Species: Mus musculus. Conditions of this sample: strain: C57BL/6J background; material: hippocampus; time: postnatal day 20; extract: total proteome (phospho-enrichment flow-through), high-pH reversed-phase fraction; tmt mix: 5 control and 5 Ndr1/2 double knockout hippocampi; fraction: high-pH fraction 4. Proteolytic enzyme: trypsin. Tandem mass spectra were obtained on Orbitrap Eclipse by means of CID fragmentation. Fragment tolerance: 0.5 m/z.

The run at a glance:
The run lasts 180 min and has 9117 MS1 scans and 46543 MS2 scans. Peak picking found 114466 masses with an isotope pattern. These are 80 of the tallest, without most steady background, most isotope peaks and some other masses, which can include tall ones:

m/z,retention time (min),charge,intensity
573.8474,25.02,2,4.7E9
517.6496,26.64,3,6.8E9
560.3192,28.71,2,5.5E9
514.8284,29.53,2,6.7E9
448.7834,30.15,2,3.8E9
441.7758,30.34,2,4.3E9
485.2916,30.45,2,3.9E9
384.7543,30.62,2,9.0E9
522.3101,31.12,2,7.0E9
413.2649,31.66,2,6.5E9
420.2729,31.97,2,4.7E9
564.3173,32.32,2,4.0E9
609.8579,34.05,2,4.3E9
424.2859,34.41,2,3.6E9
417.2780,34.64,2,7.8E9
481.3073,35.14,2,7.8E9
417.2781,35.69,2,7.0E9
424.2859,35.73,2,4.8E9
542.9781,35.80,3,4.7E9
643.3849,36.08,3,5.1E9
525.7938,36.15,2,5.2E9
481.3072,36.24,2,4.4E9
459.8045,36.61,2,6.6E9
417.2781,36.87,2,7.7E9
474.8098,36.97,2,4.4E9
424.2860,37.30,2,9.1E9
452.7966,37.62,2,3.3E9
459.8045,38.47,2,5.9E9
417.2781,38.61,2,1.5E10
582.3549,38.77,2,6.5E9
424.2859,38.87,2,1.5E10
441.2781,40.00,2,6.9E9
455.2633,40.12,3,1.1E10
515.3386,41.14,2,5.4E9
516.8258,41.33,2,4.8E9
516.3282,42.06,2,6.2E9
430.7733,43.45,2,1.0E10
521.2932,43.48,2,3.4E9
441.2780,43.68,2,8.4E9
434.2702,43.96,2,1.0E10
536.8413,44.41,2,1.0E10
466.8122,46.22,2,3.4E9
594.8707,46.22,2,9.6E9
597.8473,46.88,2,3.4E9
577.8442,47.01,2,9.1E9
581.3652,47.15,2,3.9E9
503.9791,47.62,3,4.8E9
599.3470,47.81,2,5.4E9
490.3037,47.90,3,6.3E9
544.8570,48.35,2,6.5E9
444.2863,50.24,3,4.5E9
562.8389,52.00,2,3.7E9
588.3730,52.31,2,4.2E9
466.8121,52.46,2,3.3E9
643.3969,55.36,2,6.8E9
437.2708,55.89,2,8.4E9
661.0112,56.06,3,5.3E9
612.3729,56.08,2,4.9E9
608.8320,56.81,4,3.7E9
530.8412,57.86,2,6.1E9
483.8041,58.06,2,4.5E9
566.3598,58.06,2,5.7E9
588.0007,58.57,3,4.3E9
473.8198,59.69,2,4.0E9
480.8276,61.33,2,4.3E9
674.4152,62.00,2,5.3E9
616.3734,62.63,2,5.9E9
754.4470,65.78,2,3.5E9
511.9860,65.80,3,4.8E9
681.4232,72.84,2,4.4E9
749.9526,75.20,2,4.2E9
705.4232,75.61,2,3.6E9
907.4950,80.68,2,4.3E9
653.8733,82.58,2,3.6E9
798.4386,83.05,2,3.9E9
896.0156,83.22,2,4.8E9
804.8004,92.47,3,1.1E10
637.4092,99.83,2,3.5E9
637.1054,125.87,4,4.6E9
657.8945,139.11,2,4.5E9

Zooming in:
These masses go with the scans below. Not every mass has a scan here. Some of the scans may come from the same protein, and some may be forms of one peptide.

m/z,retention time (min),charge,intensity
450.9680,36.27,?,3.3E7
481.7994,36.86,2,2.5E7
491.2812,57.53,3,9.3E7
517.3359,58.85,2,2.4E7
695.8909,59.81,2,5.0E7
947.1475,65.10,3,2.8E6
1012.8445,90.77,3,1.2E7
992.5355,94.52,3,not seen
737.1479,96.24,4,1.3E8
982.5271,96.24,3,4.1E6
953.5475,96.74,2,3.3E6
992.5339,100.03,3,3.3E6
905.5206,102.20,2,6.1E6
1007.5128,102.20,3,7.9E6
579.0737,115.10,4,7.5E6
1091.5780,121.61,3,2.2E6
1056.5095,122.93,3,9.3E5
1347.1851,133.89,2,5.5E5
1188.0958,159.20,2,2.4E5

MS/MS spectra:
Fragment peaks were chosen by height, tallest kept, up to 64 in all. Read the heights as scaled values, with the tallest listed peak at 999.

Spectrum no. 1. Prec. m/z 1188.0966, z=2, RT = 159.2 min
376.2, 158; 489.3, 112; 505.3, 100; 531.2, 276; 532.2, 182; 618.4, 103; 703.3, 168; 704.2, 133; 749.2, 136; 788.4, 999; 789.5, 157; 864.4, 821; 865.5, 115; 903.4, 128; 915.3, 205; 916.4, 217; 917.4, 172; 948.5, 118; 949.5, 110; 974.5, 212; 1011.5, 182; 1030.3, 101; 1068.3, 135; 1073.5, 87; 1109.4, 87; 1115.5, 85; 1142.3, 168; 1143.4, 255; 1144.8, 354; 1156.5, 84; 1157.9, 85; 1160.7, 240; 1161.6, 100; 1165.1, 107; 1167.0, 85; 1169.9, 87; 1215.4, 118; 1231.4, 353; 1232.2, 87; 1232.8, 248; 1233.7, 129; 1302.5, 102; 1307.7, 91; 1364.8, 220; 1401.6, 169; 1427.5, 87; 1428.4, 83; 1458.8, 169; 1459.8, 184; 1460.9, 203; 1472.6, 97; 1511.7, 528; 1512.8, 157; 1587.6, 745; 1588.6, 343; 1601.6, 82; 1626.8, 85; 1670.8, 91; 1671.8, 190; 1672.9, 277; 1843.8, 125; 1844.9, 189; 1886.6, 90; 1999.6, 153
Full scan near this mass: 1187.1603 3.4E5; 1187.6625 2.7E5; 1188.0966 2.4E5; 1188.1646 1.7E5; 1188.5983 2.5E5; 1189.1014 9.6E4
Suggested sequence: (+229.16)-DSGMEDFGFSVADGLLEK(+229.16) 0.99
Source protein: Glutamate receptor-interacting protein 1 (Grip1, Q925T6)
Fragment ions: y5 = 788.4 | b6 = 864.4 | b13 = 1587.6 | y12 = 1511.7 | b13 isotope = 1588.6 | y9 = 1160.7 | y11 = 1364.8 | y7 = 974.5 | b7 = 1011.5 | b11 = 1401.6 | y1 = 376.2 | y12 isotope = 1512.8 | y5 isotope = 789.5 | b5 = 749.2 | y6 = 903.4 | b9 = 1215.4 | b6 isotope = 865.5 | b3 = 489.3 | y3 = 618.4 | b10 = 1302.5 | y9 isotope = 1161.6 | y2 = 505.3 | b12 = 1472.6 | y10 = 1307.7 | y8 = 1073.5 | y13 = 1626.8

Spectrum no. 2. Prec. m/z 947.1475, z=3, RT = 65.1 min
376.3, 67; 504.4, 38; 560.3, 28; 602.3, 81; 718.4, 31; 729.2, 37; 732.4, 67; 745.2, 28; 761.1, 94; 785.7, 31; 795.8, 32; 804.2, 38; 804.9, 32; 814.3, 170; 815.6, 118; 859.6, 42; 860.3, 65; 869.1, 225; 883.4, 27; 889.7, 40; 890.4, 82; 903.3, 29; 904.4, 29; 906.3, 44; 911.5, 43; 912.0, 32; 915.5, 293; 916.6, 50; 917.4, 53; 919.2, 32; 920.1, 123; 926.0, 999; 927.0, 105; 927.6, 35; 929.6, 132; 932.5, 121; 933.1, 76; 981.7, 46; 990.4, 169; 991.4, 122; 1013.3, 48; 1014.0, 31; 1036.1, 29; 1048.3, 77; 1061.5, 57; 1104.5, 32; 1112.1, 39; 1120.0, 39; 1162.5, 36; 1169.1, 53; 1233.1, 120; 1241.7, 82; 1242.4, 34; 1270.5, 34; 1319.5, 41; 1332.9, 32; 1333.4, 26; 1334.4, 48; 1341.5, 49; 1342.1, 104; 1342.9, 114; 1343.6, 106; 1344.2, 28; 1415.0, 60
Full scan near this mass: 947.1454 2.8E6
Suggested sequence: (+229.16)-EAGGNGVPGSSQLHSELPGSM(+15.99)PEK(+229.16) 0.90
Source protein: Reticulon-3 (Rtn3, Q9ES97)
Fragment ions: b16++ = 869.1 | b7 = 814.3 | y7 = 990.4 | y7 isotope = 991.4 | b14++ = 761.1 | y3 = 602.3 | y1 = 376.3 | b8 = 911.5 | y10 = 1319.5 | b12 = 1270.5

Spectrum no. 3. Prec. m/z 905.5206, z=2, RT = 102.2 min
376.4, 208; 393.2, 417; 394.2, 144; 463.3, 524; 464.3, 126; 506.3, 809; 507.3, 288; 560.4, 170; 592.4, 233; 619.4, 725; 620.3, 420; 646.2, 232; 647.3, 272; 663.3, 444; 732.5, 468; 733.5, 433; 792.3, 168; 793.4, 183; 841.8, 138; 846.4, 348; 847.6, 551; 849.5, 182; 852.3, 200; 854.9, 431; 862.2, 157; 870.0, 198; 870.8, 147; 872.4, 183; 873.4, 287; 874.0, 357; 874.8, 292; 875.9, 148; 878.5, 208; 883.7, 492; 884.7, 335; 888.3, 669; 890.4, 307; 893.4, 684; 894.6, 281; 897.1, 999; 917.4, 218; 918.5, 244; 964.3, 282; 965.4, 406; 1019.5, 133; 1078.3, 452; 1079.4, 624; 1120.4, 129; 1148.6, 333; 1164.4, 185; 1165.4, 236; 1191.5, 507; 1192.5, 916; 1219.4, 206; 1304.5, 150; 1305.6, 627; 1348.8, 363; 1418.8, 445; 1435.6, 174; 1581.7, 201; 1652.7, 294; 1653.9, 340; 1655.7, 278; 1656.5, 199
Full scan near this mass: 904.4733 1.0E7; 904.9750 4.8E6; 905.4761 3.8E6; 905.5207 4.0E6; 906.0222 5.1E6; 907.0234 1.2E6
Suggested sequence: (+229.16)-YLILNATQ(+0.98)AESK(+229.16) 0.90
Source protein: 14-3-3 protein beta/alpha (Ywhab, Q9CQV8)
Fragment ions: b2 = 506.3 | b3 = 619.4 | y6 = 893.4 | y2 = 463.3 | y9 = 1191.5 | b4 = 732.5 | y8 = 1078.3 | y4 = 663.3 | b1 = 393.2 | b5 = 846.4 | b2 isotope = 507.3 | y7 = 964.3 | y6 isotope = 894.6 | y3 = 592.4 | y4-NH3 = 646.2 | b6 = 917.4 | y1 = 376.4 | y5 = 792.3 | y10 = 1304.5 | b1 isotope = 394.2 | y2 isotope = 464.3

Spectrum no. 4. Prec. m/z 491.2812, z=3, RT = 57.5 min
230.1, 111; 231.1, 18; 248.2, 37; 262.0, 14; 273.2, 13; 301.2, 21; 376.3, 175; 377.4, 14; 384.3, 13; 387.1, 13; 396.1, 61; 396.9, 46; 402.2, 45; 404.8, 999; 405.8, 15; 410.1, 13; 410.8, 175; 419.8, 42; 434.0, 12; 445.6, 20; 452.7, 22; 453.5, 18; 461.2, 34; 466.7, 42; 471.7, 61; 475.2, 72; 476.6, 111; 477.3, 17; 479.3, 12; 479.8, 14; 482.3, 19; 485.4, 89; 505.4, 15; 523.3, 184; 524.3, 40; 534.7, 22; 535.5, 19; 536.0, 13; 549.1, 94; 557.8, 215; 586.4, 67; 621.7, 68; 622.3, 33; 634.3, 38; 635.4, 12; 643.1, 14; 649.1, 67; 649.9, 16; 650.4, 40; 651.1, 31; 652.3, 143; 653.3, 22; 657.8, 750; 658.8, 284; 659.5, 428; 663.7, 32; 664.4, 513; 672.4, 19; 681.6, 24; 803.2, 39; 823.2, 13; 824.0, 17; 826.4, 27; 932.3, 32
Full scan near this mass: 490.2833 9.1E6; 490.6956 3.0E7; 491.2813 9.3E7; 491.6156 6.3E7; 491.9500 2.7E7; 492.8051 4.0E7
Suggested sequence: (+229.16)-ATFDREFK(+229.16) 0.99
Source protein: Reticulon-3 (Rtn3, Q9ES97)
Fragment ions: y4++ = 404.8 | b4 = 664.4 | y2 = 523.3 | y1 = 376.3 | b5++ = 410.8 | y3 = 652.3 | b7++ or b3 = 549.1 | precursor-H2O+++ = 485.4 | b6++ = 475.2 | y7++ = 586.4 | b2 = 402.2 | y2 isotope = 524.3 | y3-H2O = 634.3 | y3 isotope = 653.3 | b1 = 301.2 | y1 isotope = 377.4 | y3-H2O isotope = 635.4

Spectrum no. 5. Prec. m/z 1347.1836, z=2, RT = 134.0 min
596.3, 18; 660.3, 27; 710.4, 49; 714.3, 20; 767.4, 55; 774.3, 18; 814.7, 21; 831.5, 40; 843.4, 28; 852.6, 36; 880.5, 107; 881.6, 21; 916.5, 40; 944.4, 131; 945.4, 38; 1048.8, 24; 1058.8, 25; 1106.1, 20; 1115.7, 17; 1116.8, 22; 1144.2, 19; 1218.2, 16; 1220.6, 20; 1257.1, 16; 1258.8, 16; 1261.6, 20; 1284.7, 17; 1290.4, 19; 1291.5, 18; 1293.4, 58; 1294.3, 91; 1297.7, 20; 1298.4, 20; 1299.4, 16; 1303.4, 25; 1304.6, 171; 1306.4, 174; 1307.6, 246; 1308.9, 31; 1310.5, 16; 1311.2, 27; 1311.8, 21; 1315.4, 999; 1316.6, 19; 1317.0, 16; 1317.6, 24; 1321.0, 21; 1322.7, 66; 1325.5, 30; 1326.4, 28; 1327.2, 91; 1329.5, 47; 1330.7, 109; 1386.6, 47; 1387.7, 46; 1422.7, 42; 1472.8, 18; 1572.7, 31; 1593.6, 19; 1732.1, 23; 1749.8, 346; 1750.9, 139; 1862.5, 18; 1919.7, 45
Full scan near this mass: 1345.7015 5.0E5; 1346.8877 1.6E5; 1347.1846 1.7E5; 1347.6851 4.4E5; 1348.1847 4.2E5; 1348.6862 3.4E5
Suggested sequence: (+229.16)-VM(+15.99)AINGIPTEDSTFEEANQLLR 0.90
Source protein: Glutamate receptor-interacting protein 1 (Grip1, Q925T6)
Fragment ions: y15 = 1749.8 | y11 = 1307.6 | y15 isotope = 1750.9 | b7 = 944.4 | y13-H2O++ = 767.4 | b11 = 1386.6 | b11 isotope = 1387.7 | y17 = 1919.7 | y12 = 1422.7 | b6 = 831.5 | a7 = 916.5 | b7 isotope = 945.4 | y7 = 843.4 | b4 = 660.3 | y10 = 1220.6 | y6 = 714.3

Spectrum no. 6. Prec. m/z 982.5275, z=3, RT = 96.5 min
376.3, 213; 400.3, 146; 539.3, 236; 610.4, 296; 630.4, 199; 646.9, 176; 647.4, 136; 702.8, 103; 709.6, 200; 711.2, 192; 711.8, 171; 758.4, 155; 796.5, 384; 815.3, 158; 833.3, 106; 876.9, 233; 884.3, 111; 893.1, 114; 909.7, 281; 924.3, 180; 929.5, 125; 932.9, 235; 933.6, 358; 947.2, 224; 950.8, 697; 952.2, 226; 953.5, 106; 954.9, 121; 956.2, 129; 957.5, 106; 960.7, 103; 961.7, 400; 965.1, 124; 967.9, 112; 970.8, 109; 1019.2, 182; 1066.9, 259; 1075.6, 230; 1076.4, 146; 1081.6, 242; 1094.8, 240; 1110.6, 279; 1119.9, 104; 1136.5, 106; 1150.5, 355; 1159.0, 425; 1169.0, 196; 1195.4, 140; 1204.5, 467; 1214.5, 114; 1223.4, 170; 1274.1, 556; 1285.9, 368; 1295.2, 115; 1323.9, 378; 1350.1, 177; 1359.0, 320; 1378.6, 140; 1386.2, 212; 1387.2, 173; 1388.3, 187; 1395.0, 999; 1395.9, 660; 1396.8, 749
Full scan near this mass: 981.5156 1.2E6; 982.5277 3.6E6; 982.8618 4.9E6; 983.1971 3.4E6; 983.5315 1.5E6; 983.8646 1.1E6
Suggested sequence: (+229.16)-AVTEQGHELSNEERNLLSVAYK(+229.16) 0.99
Source protein: 14-3-3 protein beta/alpha (Ywhab, Q9CQV8)
Fragment ions: y20++ = 1274.1 | b20++ = 1204.5 | y18++ = 1159.0 | y5 = 796.5 | b21++ = 1285.9 | y3 = 610.4 | y6 = 909.7 | b8 = 1081.6 | y17++ = 1094.8 | y2 = 539.3 | y14++ = 932.9 | b17++ = 1075.6 | y1 = 376.3 | y4 = 709.6 | b4 = 630.4 | b19++ = 1169.0 | b16++ = 1019.2 | y9++ = 646.9 | y19++ = 1223.4 | b6 = 815.3 | b5 = 758.4 | b2 = 400.3 | y12++ = 833.3 | b15-H2O++ = 953.5 | y8 = 1136.5

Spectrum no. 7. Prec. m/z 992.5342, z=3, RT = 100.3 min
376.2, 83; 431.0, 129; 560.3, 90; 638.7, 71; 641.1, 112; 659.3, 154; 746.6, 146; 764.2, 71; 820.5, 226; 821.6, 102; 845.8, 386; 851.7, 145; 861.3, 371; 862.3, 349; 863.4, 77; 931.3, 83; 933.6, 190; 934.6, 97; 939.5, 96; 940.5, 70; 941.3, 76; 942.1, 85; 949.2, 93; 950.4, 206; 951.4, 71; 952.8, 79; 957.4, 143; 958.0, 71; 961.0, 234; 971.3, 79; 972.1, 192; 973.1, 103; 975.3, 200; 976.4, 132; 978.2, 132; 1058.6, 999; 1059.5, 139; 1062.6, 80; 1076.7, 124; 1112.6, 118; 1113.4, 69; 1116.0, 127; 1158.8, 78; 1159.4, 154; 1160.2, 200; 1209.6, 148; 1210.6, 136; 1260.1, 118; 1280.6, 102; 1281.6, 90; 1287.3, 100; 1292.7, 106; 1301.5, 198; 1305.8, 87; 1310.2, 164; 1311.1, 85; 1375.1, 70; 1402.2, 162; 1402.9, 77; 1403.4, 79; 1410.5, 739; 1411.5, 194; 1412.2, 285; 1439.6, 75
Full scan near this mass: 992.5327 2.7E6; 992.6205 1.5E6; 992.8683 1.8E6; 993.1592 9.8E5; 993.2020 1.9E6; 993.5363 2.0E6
Suggested sequence: (+229.16)-QTTVSN(+0.98)SQQAYQEAFEISK(+229.16)K(+229.16) 0.80; (+229.16)-QTTVSNSQ(+0.98)QAYQEAFEISK(+229.16)K(+229.16) 0.15
Source protein: 14-3-3 protein beta/alpha (Ywhab, Q9CQV8)
Fragment ions, assuming the first: b6 = 861.3 | y3 = 820.5 | y12++ = 950.4 | y4 = 933.6 | y16++ = 1159.4 | b4 = 659.3 | y6 = 1209.6 | b15++ = 957.4 | y6 isotope = 1210.6 | y15++ = 1116.0 | y3 isotope = 821.6 | y4 isotope = 934.6 | b3 = 560.3 | y1 = 376.2 | b7-NH3 = 931.3 | y5 = 1062.6

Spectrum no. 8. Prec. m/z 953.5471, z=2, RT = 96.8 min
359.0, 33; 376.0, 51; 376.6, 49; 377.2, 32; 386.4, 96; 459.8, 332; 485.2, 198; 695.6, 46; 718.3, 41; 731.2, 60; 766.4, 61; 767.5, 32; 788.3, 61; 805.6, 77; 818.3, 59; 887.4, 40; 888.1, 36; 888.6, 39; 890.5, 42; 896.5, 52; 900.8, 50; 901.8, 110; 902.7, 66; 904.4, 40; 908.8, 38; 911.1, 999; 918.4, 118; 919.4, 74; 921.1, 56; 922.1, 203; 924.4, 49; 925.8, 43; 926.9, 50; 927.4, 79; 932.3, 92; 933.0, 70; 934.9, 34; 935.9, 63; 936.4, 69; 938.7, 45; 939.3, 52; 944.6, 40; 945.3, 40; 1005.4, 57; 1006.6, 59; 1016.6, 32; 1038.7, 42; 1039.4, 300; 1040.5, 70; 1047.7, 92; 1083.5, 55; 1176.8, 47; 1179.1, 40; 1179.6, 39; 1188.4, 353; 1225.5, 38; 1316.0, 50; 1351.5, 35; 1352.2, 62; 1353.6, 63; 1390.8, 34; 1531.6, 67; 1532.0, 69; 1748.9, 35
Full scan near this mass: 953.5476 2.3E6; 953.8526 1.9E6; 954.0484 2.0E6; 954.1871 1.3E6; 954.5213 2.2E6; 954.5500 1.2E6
Suggested sequence: (+229.16)-EGTTLGLTVSGGIDK(+229.16) 0.99
Source protein: Glutamate receptor-interacting protein 1 (Grip1, Q925T6)
Fragment ions: b10 = 1188.4 | b7 = 901.8 | y6 = 805.6 | b7 isotope = 902.7 | b5 = 731.2 | y12++ = 695.6 | y5 = 718.3 | y7-NH3 = 887.4 | precursor-H2O++ = 944.6

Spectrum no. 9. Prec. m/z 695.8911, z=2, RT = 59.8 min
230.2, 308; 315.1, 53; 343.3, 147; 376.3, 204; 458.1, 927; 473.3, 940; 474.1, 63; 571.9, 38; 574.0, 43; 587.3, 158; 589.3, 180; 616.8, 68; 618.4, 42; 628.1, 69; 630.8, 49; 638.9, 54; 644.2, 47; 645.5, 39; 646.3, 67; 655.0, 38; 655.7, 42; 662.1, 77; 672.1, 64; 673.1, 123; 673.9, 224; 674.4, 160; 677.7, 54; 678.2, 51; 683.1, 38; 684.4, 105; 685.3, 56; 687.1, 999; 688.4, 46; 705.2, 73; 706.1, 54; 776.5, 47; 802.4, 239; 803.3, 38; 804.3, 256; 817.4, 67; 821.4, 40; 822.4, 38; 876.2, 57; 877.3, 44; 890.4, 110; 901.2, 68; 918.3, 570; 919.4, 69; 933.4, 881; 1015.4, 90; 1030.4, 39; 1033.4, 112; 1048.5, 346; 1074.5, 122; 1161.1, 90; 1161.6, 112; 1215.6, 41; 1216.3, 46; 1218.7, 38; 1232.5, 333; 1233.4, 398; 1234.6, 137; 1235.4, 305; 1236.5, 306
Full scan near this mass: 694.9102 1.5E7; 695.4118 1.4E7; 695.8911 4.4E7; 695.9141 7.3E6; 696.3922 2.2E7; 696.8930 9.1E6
Suggested sequence: (+229.16)-LDMTNNPK(+229.16) 0.99
Source protein: Reticulon-3 (Rtn3, Q9ES97)
Fragment ions: precursor-H2O++ = 687.1 | y2 = 473.3 | b2 = 458.1 | y6 = 933.4 | b6 = 918.3 | y7 = 1048.5 | b5 = 804.3 | y5 = 802.4 | y1 = 376.3 | b3 = 589.3 | y3 = 587.3 | b1 = 343.3 | a6 = 890.4 | y4-NH3 = 684.4 | b7 = 1015.4 | b6 isotope = 919.4 | y2 isotope = 474.1 | y4-NH3 isotope = 685.3 | a1 = 315.1 | y7-H2O = 1030.4 | y5 isotope = 803.3

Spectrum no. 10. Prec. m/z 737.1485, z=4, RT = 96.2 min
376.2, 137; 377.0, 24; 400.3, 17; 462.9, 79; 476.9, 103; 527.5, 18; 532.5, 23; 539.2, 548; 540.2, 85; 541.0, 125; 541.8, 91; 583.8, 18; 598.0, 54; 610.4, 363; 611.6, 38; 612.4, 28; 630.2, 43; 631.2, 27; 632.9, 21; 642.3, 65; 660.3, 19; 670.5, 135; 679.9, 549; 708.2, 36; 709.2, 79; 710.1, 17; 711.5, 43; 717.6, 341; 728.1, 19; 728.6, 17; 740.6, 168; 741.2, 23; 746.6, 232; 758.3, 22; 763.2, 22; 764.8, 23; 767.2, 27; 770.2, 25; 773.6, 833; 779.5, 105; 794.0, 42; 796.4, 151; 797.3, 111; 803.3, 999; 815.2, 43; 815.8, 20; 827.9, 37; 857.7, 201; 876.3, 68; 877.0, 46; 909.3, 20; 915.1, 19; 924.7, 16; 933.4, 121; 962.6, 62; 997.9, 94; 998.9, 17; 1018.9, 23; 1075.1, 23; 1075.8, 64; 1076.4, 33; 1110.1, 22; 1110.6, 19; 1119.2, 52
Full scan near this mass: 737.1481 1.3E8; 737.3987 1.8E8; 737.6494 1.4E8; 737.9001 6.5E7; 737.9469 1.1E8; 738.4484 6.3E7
The same neutral mass as scan 6, in a different charge state and at about the same time. Recurring here: scan 6's b5, b16++, y1, y2, y3, y5, y6 and y14++.
Suggested sequence: (+229.16)-AVTEQGHELSNEERNLLSVAYK(+229.16) 0.99
Source protein: 14-3-3 protein beta/alpha (Ywhab, Q9CQV8)
Fragment ions: b20+++ = 803.3 | b16+++ = 679.9 | y2 = 539.2 | y3 = 610.4 | b17+++ = 717.6 | b18+++ = 746.6 | b21+++ = 857.7 | y5 = 796.4 | y1 = 376.2 | b8++ = 541.0 | y14++ = 933.4 | b19+++ or y5-NH3 = 779.5 | b7++ = 476.9 | y15++ = 997.9 | y2 isotope = 540.2 | b15++ = 962.6 | b18++ = 1119.2 | b4 = 630.2 | y3 isotope = 611.6 | b16++ = 1018.9 | b5 = 758.3 | y6 = 909.3

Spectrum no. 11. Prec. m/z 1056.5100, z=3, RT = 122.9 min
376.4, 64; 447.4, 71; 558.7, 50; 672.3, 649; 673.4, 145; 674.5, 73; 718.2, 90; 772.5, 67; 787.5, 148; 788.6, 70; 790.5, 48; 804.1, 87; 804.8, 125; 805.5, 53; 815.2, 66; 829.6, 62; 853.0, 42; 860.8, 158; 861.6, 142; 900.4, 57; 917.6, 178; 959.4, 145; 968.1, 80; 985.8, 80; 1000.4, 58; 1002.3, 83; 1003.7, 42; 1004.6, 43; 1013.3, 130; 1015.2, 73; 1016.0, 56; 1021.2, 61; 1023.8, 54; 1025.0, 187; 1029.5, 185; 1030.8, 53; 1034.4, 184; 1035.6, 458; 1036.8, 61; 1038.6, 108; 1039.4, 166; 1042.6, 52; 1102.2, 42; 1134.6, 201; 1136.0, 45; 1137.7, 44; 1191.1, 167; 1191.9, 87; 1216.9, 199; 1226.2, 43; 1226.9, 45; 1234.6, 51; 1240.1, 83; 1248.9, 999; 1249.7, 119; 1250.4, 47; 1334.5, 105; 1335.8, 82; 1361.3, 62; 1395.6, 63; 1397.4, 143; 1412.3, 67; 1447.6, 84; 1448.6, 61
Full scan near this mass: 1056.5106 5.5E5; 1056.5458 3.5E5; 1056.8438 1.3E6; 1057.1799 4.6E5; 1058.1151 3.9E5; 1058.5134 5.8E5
Suggested sequence: (+229.16)-C(+57.02)VNDM(+15.99)HNFTNEILTW(+31.99)DLDPQAK(+229.16) 0.80; (+229.16)-C(+57.02)VNDMH(+15.99)NFTNEILTW(+31.99)DLDPQAK(+229.16) 0.10; other 0.10
Source protein: Reticulon-3 (Rtn3, Q9ES97)
Fragment ions, assuming the first: b18++ = 1248.9 | y4 = 672.3 | b16++ = 1134.6 | b13++ = 917.6 | b17++ = 1191.1 | b12++ = 860.8 | y5 = 787.5 | b14-NH3++ or b14-H2O++ = 959.4 | y4 isotope = 673.4 | b11++ = 804.8 | y9 = 1334.5 | b4 = 718.2 | y10 = 1447.6 | b6 = 1002.3 | b14++ = 968.1 | y5 isotope = 788.6 | y1 = 376.4 | b20++ = 1361.3 | y10 isotope = 1448.6 | y6 = 900.4 | b7++ = 558.7

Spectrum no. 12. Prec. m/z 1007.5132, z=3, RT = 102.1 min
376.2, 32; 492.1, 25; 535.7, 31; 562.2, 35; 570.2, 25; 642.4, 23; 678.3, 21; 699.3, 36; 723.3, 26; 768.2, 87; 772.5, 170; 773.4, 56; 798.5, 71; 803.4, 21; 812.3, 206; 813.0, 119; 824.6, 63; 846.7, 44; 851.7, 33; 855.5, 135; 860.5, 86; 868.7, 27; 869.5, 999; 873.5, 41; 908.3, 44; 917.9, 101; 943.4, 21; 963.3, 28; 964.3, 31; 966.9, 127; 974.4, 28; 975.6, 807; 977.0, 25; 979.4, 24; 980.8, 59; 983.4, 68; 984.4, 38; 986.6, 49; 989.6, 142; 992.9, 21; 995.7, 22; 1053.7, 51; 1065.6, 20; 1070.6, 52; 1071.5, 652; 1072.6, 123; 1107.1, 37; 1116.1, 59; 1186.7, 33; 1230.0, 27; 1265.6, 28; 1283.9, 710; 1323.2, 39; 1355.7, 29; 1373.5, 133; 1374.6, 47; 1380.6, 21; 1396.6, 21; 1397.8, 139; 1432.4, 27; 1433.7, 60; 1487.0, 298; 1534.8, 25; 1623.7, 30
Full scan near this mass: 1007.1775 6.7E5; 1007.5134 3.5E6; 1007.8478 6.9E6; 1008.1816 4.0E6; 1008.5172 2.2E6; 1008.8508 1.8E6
Suggested sequence: (+229.16)-SMTSSFLSSSEIHNPDPTTPLGEK(+229.16) 0.99
Source protein: Reticulon-3 (Rtn3, Q9ES97)
Fragment ions: b14++ = 869.5 | b16++ = 975.6 | y10 = 1283.9 | y8 = 1071.5 | b12 = 1487.0 | b13++ = 812.3 | y5 = 772.5 | y11 = 1397.8 | y6-H2O = 855.5 | b11 = 1373.5 | y8 isotope = 1072.6 | b15++ = 917.9 | y12++ = 768.2 | b14-H2O++ = 860.5 | b7 = 983.4 | y13++ = 824.6 | y5 isotope = 773.4 | b8 = 1070.6 | y8-H2O = 1053.7 | b11 isotope = 1374.6 | y6 = 873.5 | b23++ = 1323.2 | b7 isotope = 984.4 | y3 = 562.2 | y9 = 1186.7 | y1 = 376.2 | b13 = 1623.7 | b11-H2O = 1355.7 | b21++ = 1230.0 | b5 = 723.3 | y12 = 1534.8 | y10++ = 642.4

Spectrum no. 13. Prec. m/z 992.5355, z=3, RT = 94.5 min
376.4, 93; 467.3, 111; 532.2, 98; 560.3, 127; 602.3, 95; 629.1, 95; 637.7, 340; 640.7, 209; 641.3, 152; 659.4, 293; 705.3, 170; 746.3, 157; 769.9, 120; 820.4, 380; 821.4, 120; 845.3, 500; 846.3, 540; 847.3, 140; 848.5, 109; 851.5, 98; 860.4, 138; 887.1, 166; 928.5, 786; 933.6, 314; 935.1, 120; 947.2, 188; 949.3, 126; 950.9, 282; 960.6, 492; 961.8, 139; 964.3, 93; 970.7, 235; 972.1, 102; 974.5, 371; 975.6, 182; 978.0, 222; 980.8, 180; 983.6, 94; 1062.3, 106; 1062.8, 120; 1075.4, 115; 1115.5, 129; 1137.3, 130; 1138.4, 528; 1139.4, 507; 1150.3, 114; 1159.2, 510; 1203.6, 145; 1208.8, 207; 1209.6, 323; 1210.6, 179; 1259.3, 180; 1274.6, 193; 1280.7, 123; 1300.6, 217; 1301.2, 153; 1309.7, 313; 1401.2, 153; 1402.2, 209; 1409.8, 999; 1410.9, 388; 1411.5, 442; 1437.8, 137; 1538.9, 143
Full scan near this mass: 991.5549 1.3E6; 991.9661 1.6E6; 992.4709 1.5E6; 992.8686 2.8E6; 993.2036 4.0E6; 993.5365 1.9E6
Suggested sequence: (+229.16)-QTTVSNSQQAYQ(+0.98)EAFEISK(+229.16)K(+229.16) 0.98
Source protein: 14-3-3 protein beta/alpha (Ywhab, Q9CQV8)
Fragment ions: y8 = 1409.8 | y16++ = 1159.2 | y8 isotope = 1410.9 | y3 = 820.4 | b10++ = 637.7 | y6 = 1209.6 | y4 = 933.6 | y19++ = 1309.7 | b4 = 659.4 | y12++ = 950.9 | b19++ or y19-H2O++ = 1300.6 | y17++ = 1208.8 | b10 = 1274.6 | y18++ = 1259.3 | y6 isotope = 1210.6 | y11++ = 887.1 | b5 = 746.3 | b4-H2O = 641.3 | b9 = 1203.6 | y9 = 1538.9 | b6 = 860.4 | b11 = 1437.8 | y15++ = 1115.5 | b3 = 560.3 | y7 = 1280.7 | y9++ = 769.9 | y3 isotope = 821.4 | b8 = 1075.4 | y4++ = 467.3 | a3 or y5++ = 532.2 | y10++ = 851.5

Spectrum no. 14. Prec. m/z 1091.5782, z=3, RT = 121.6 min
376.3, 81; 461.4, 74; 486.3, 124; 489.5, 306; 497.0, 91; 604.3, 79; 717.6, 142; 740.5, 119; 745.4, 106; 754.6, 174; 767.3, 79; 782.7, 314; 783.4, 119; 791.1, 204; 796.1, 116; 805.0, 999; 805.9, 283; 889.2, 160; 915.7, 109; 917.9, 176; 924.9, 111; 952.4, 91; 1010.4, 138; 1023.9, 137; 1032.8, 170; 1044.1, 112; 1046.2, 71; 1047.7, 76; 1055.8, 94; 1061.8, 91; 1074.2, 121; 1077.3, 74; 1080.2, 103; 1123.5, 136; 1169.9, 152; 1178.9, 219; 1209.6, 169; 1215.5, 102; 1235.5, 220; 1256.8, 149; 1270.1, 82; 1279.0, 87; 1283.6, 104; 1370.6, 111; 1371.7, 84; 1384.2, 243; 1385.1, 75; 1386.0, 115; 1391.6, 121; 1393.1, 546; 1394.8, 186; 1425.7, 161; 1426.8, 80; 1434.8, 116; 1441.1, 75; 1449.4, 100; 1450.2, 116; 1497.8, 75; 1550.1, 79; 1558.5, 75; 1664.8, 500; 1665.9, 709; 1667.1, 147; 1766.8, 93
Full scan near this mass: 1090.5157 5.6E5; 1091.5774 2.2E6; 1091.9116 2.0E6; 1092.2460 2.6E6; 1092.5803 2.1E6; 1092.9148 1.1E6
Suggested sequence: (+229.16)-QQPALATALC(+57.02)SHTPAASEYELSLDLK(+229.16) 0.99
Source protein: IQ motif and SEC7 domain-containing protein 3 (Iqsec3, Q3TES0)
Fragment ions: b13++ = 805.0 | b24++ = 1393.1 | y13 = 1664.8 | y2 = 489.5 | b21++ = 1235.5 | b20++ = 1178.9 | b12++ = 754.6 | b18++ = 1032.8 | y8 = 1209.6 | y10 = 1425.7 | b15++ = 889.2 | y17+++ or y4 = 717.6 | b8 = 1010.4 | b9 = 1123.5 | b2 = 486.3 | b13-H2O++ = 796.1 | b16++ = 924.9 | b11 = 1370.6 | b16-H2O++ = 915.7 | b10 = 1283.6 | b25++ or y25-H2O++ = 1449.4 | y15++ = 952.4 | b22++ = 1279.0 | b11 isotope = 1371.7 | y1 = 376.3 | y10 isotope = 1426.8 | y3 = 604.3 | b5 = 767.3

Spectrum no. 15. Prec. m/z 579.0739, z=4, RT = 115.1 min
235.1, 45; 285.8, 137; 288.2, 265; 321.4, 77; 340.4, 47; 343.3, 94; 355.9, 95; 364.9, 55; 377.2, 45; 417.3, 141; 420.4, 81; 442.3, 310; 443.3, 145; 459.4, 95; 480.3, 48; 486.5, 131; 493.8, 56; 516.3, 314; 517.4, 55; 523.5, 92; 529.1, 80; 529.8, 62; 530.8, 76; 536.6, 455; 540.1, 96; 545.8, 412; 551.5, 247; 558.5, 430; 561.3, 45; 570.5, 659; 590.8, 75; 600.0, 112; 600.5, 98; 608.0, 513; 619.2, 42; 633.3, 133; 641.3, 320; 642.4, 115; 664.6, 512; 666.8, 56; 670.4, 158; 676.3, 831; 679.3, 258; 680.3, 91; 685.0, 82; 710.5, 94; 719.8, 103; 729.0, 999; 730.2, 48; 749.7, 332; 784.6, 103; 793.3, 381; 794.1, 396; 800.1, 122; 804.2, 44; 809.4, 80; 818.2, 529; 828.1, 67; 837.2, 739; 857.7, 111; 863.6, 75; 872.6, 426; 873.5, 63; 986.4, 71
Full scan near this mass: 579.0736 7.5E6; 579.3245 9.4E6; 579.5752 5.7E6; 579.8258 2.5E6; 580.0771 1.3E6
Suggested sequence: (+229.16)-LVQASEELLREHYVELR 0.99
Source protein: Nucleoside diphosphate kinase 3 (Nme3, Q9WV85)
Fragment ions: y11++ = 729.0 | y13++ = 837.2 | b3 = 570.5 | b12++ = 818.2 | y9++ = 608.0 | y10++ = 664.6 | y13+++ = 558.5 | y14++ = 872.6 | b12+++ = 545.8 | y12++ = 793.3 | b11++ = 749.7 | b4 = 641.3 | y4 = 516.3 | b2 = 442.3 | y2 = 288.2 | y5 = 679.3 | y8++ = 551.5 | y3 = 417.3 | b14+++ = 633.3 | y11+++ = 486.5 | b4 isotope = 642.4 | b6 = 857.7 | b5-H2O = 710.5 | b1 = 343.3 | y5 isotope = 680.3 | b10++ = 685.0 | y14-H2O++ = 863.6 | b7 = 986.4 | y13-H2O++ = 828.1 | y4 isotope = 517.4 | y5++ = 340.4

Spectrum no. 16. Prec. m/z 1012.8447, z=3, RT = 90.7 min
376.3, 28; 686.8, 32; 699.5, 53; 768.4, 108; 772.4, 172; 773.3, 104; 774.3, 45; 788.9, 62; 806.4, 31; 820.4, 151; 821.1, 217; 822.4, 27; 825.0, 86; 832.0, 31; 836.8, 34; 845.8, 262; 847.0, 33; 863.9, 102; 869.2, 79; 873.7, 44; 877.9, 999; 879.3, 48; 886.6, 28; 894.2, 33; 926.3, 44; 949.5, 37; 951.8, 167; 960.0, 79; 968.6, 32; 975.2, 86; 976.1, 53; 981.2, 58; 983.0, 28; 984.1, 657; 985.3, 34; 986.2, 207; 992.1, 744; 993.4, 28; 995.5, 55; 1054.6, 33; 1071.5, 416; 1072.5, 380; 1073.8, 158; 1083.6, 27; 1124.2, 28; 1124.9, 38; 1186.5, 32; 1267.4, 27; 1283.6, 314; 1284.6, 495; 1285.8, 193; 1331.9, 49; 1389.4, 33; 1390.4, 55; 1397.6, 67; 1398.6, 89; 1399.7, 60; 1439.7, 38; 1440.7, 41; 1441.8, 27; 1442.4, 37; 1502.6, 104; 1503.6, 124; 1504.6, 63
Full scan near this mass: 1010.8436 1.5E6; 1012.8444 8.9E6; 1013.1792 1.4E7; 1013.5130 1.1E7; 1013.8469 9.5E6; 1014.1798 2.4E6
Relative to scan 12, the neutral mass is about 15.99 Da heavier. The peaks in common include scan 12's y1, y5, y8, y9, y10 and y11. Shifted by that mass, divided by the ion's charge: that scan's b11 to 1389.4, b12 to 1502.6, b13++ to 820.4.
Suggested sequence: (+229.16)-SM(+15.99)TSSFLSSSEIHNPDPTTPLGEK(+229.16) 0.90
Source protein: Reticulon-3 (Rtn3, Q9ES97)
Fragment ions: y8 = 1071.5 | y10 = 1283.6 | y5 = 772.4 | b18-H2O++ or b18-NH3++ = 1073.8 | b13++ = 820.4 | y5 isotope = 773.3 | b12 = 1502.6 | y11 = 1397.6 | y11++ = 699.5 | b11 = 1389.4 | y8-NH3 = 1054.6 | y9 = 1186.5 | y1 = 376.3

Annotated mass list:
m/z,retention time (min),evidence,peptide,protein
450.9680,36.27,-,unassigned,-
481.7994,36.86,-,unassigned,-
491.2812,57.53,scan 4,(+229.16)-ATFDREFK(+229.16),Rtn3
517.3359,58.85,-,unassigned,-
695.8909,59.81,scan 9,(+229.16)-LDMTNNPK(+229.16),Rtn3
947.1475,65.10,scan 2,(+229.16)-EAGGNGVPGSSQLHSELPGSM(+15.99)PEK(+229.16),Rtn3
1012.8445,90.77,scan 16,(+229.16)-SM(+15.99)TSSFLSSSEIHNPDPTTPLGEK(+229.16),Rtn3
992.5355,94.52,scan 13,(+229.16)-QTTVSNSQQAYQ(+0.98)EAFEISK(+229.16)K(+229.16),Ywhab
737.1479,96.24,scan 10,(+229.16)-AVTEQGHELSNEERNLLSVAYK(+229.16),Ywhab
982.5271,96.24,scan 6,(+229.16)-AVTEQGHELSNEERNLLSVAYK(+229.16),Ywhab
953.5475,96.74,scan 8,(+229.16)-EGTTLGLTVSGGIDK(+229.16),Grip1
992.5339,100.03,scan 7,(+229.16)-QTTVSN(+0.98)SQQAYQEAFEISK(+229.16)K(+229.16) (site uncertain),Ywhab
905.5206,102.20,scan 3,(+229.16)-YLILNATQ(+0.98)AESK(+229.16),Ywhab
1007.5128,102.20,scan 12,(+229.16)-SMTSSFLSSSEIHNPDPTTPLGEK(+229.16),Rtn3
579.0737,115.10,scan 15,(+229.16)-LVQASEELLREHYVELR,Nme3
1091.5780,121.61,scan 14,(+229.16)-QQPALATALC(+57.02)SHTPAASEYELSLDLK(+229.16),Iqsec3
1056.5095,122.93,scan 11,(+229.16)-C(+57.02)VNDM(+15.99)HNFTNEILTW(+31.99)DLDPQAK(+229.16) (site uncertain),Rtn3
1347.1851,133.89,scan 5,(+229.16)-VM(+15.99)AINGIPTEDSTFEEANQLLR,Grip1
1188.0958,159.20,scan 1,(+229.16)-DSGMEDFGFSVADGLLEK(+229.16),Grip1

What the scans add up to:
- Scans 1, 5 and 8: 3 peptides of Glutamate receptor-interacting protein 1 (Grip1, Q925T6). These scans cover residues 60-74, 523-544 and 1009-1026 of its 1127 residues.
- Scans 2, 4, 9, 11, 12 and 16: 5 peptides of Reticulon-3 (Rtn3, Q9ES97). These scans cover residues 82-105, 242-249, 315-336, 410-433 and 550-557 of its 964 residues.
- Scans 3, 6, 7, 10 and 13: 3 peptides of 14-3-3 protein beta/alpha (Ywhab, Q9CQV8). These scans cover residues 30-51, 106-117 and 141-160 of its 246 residues.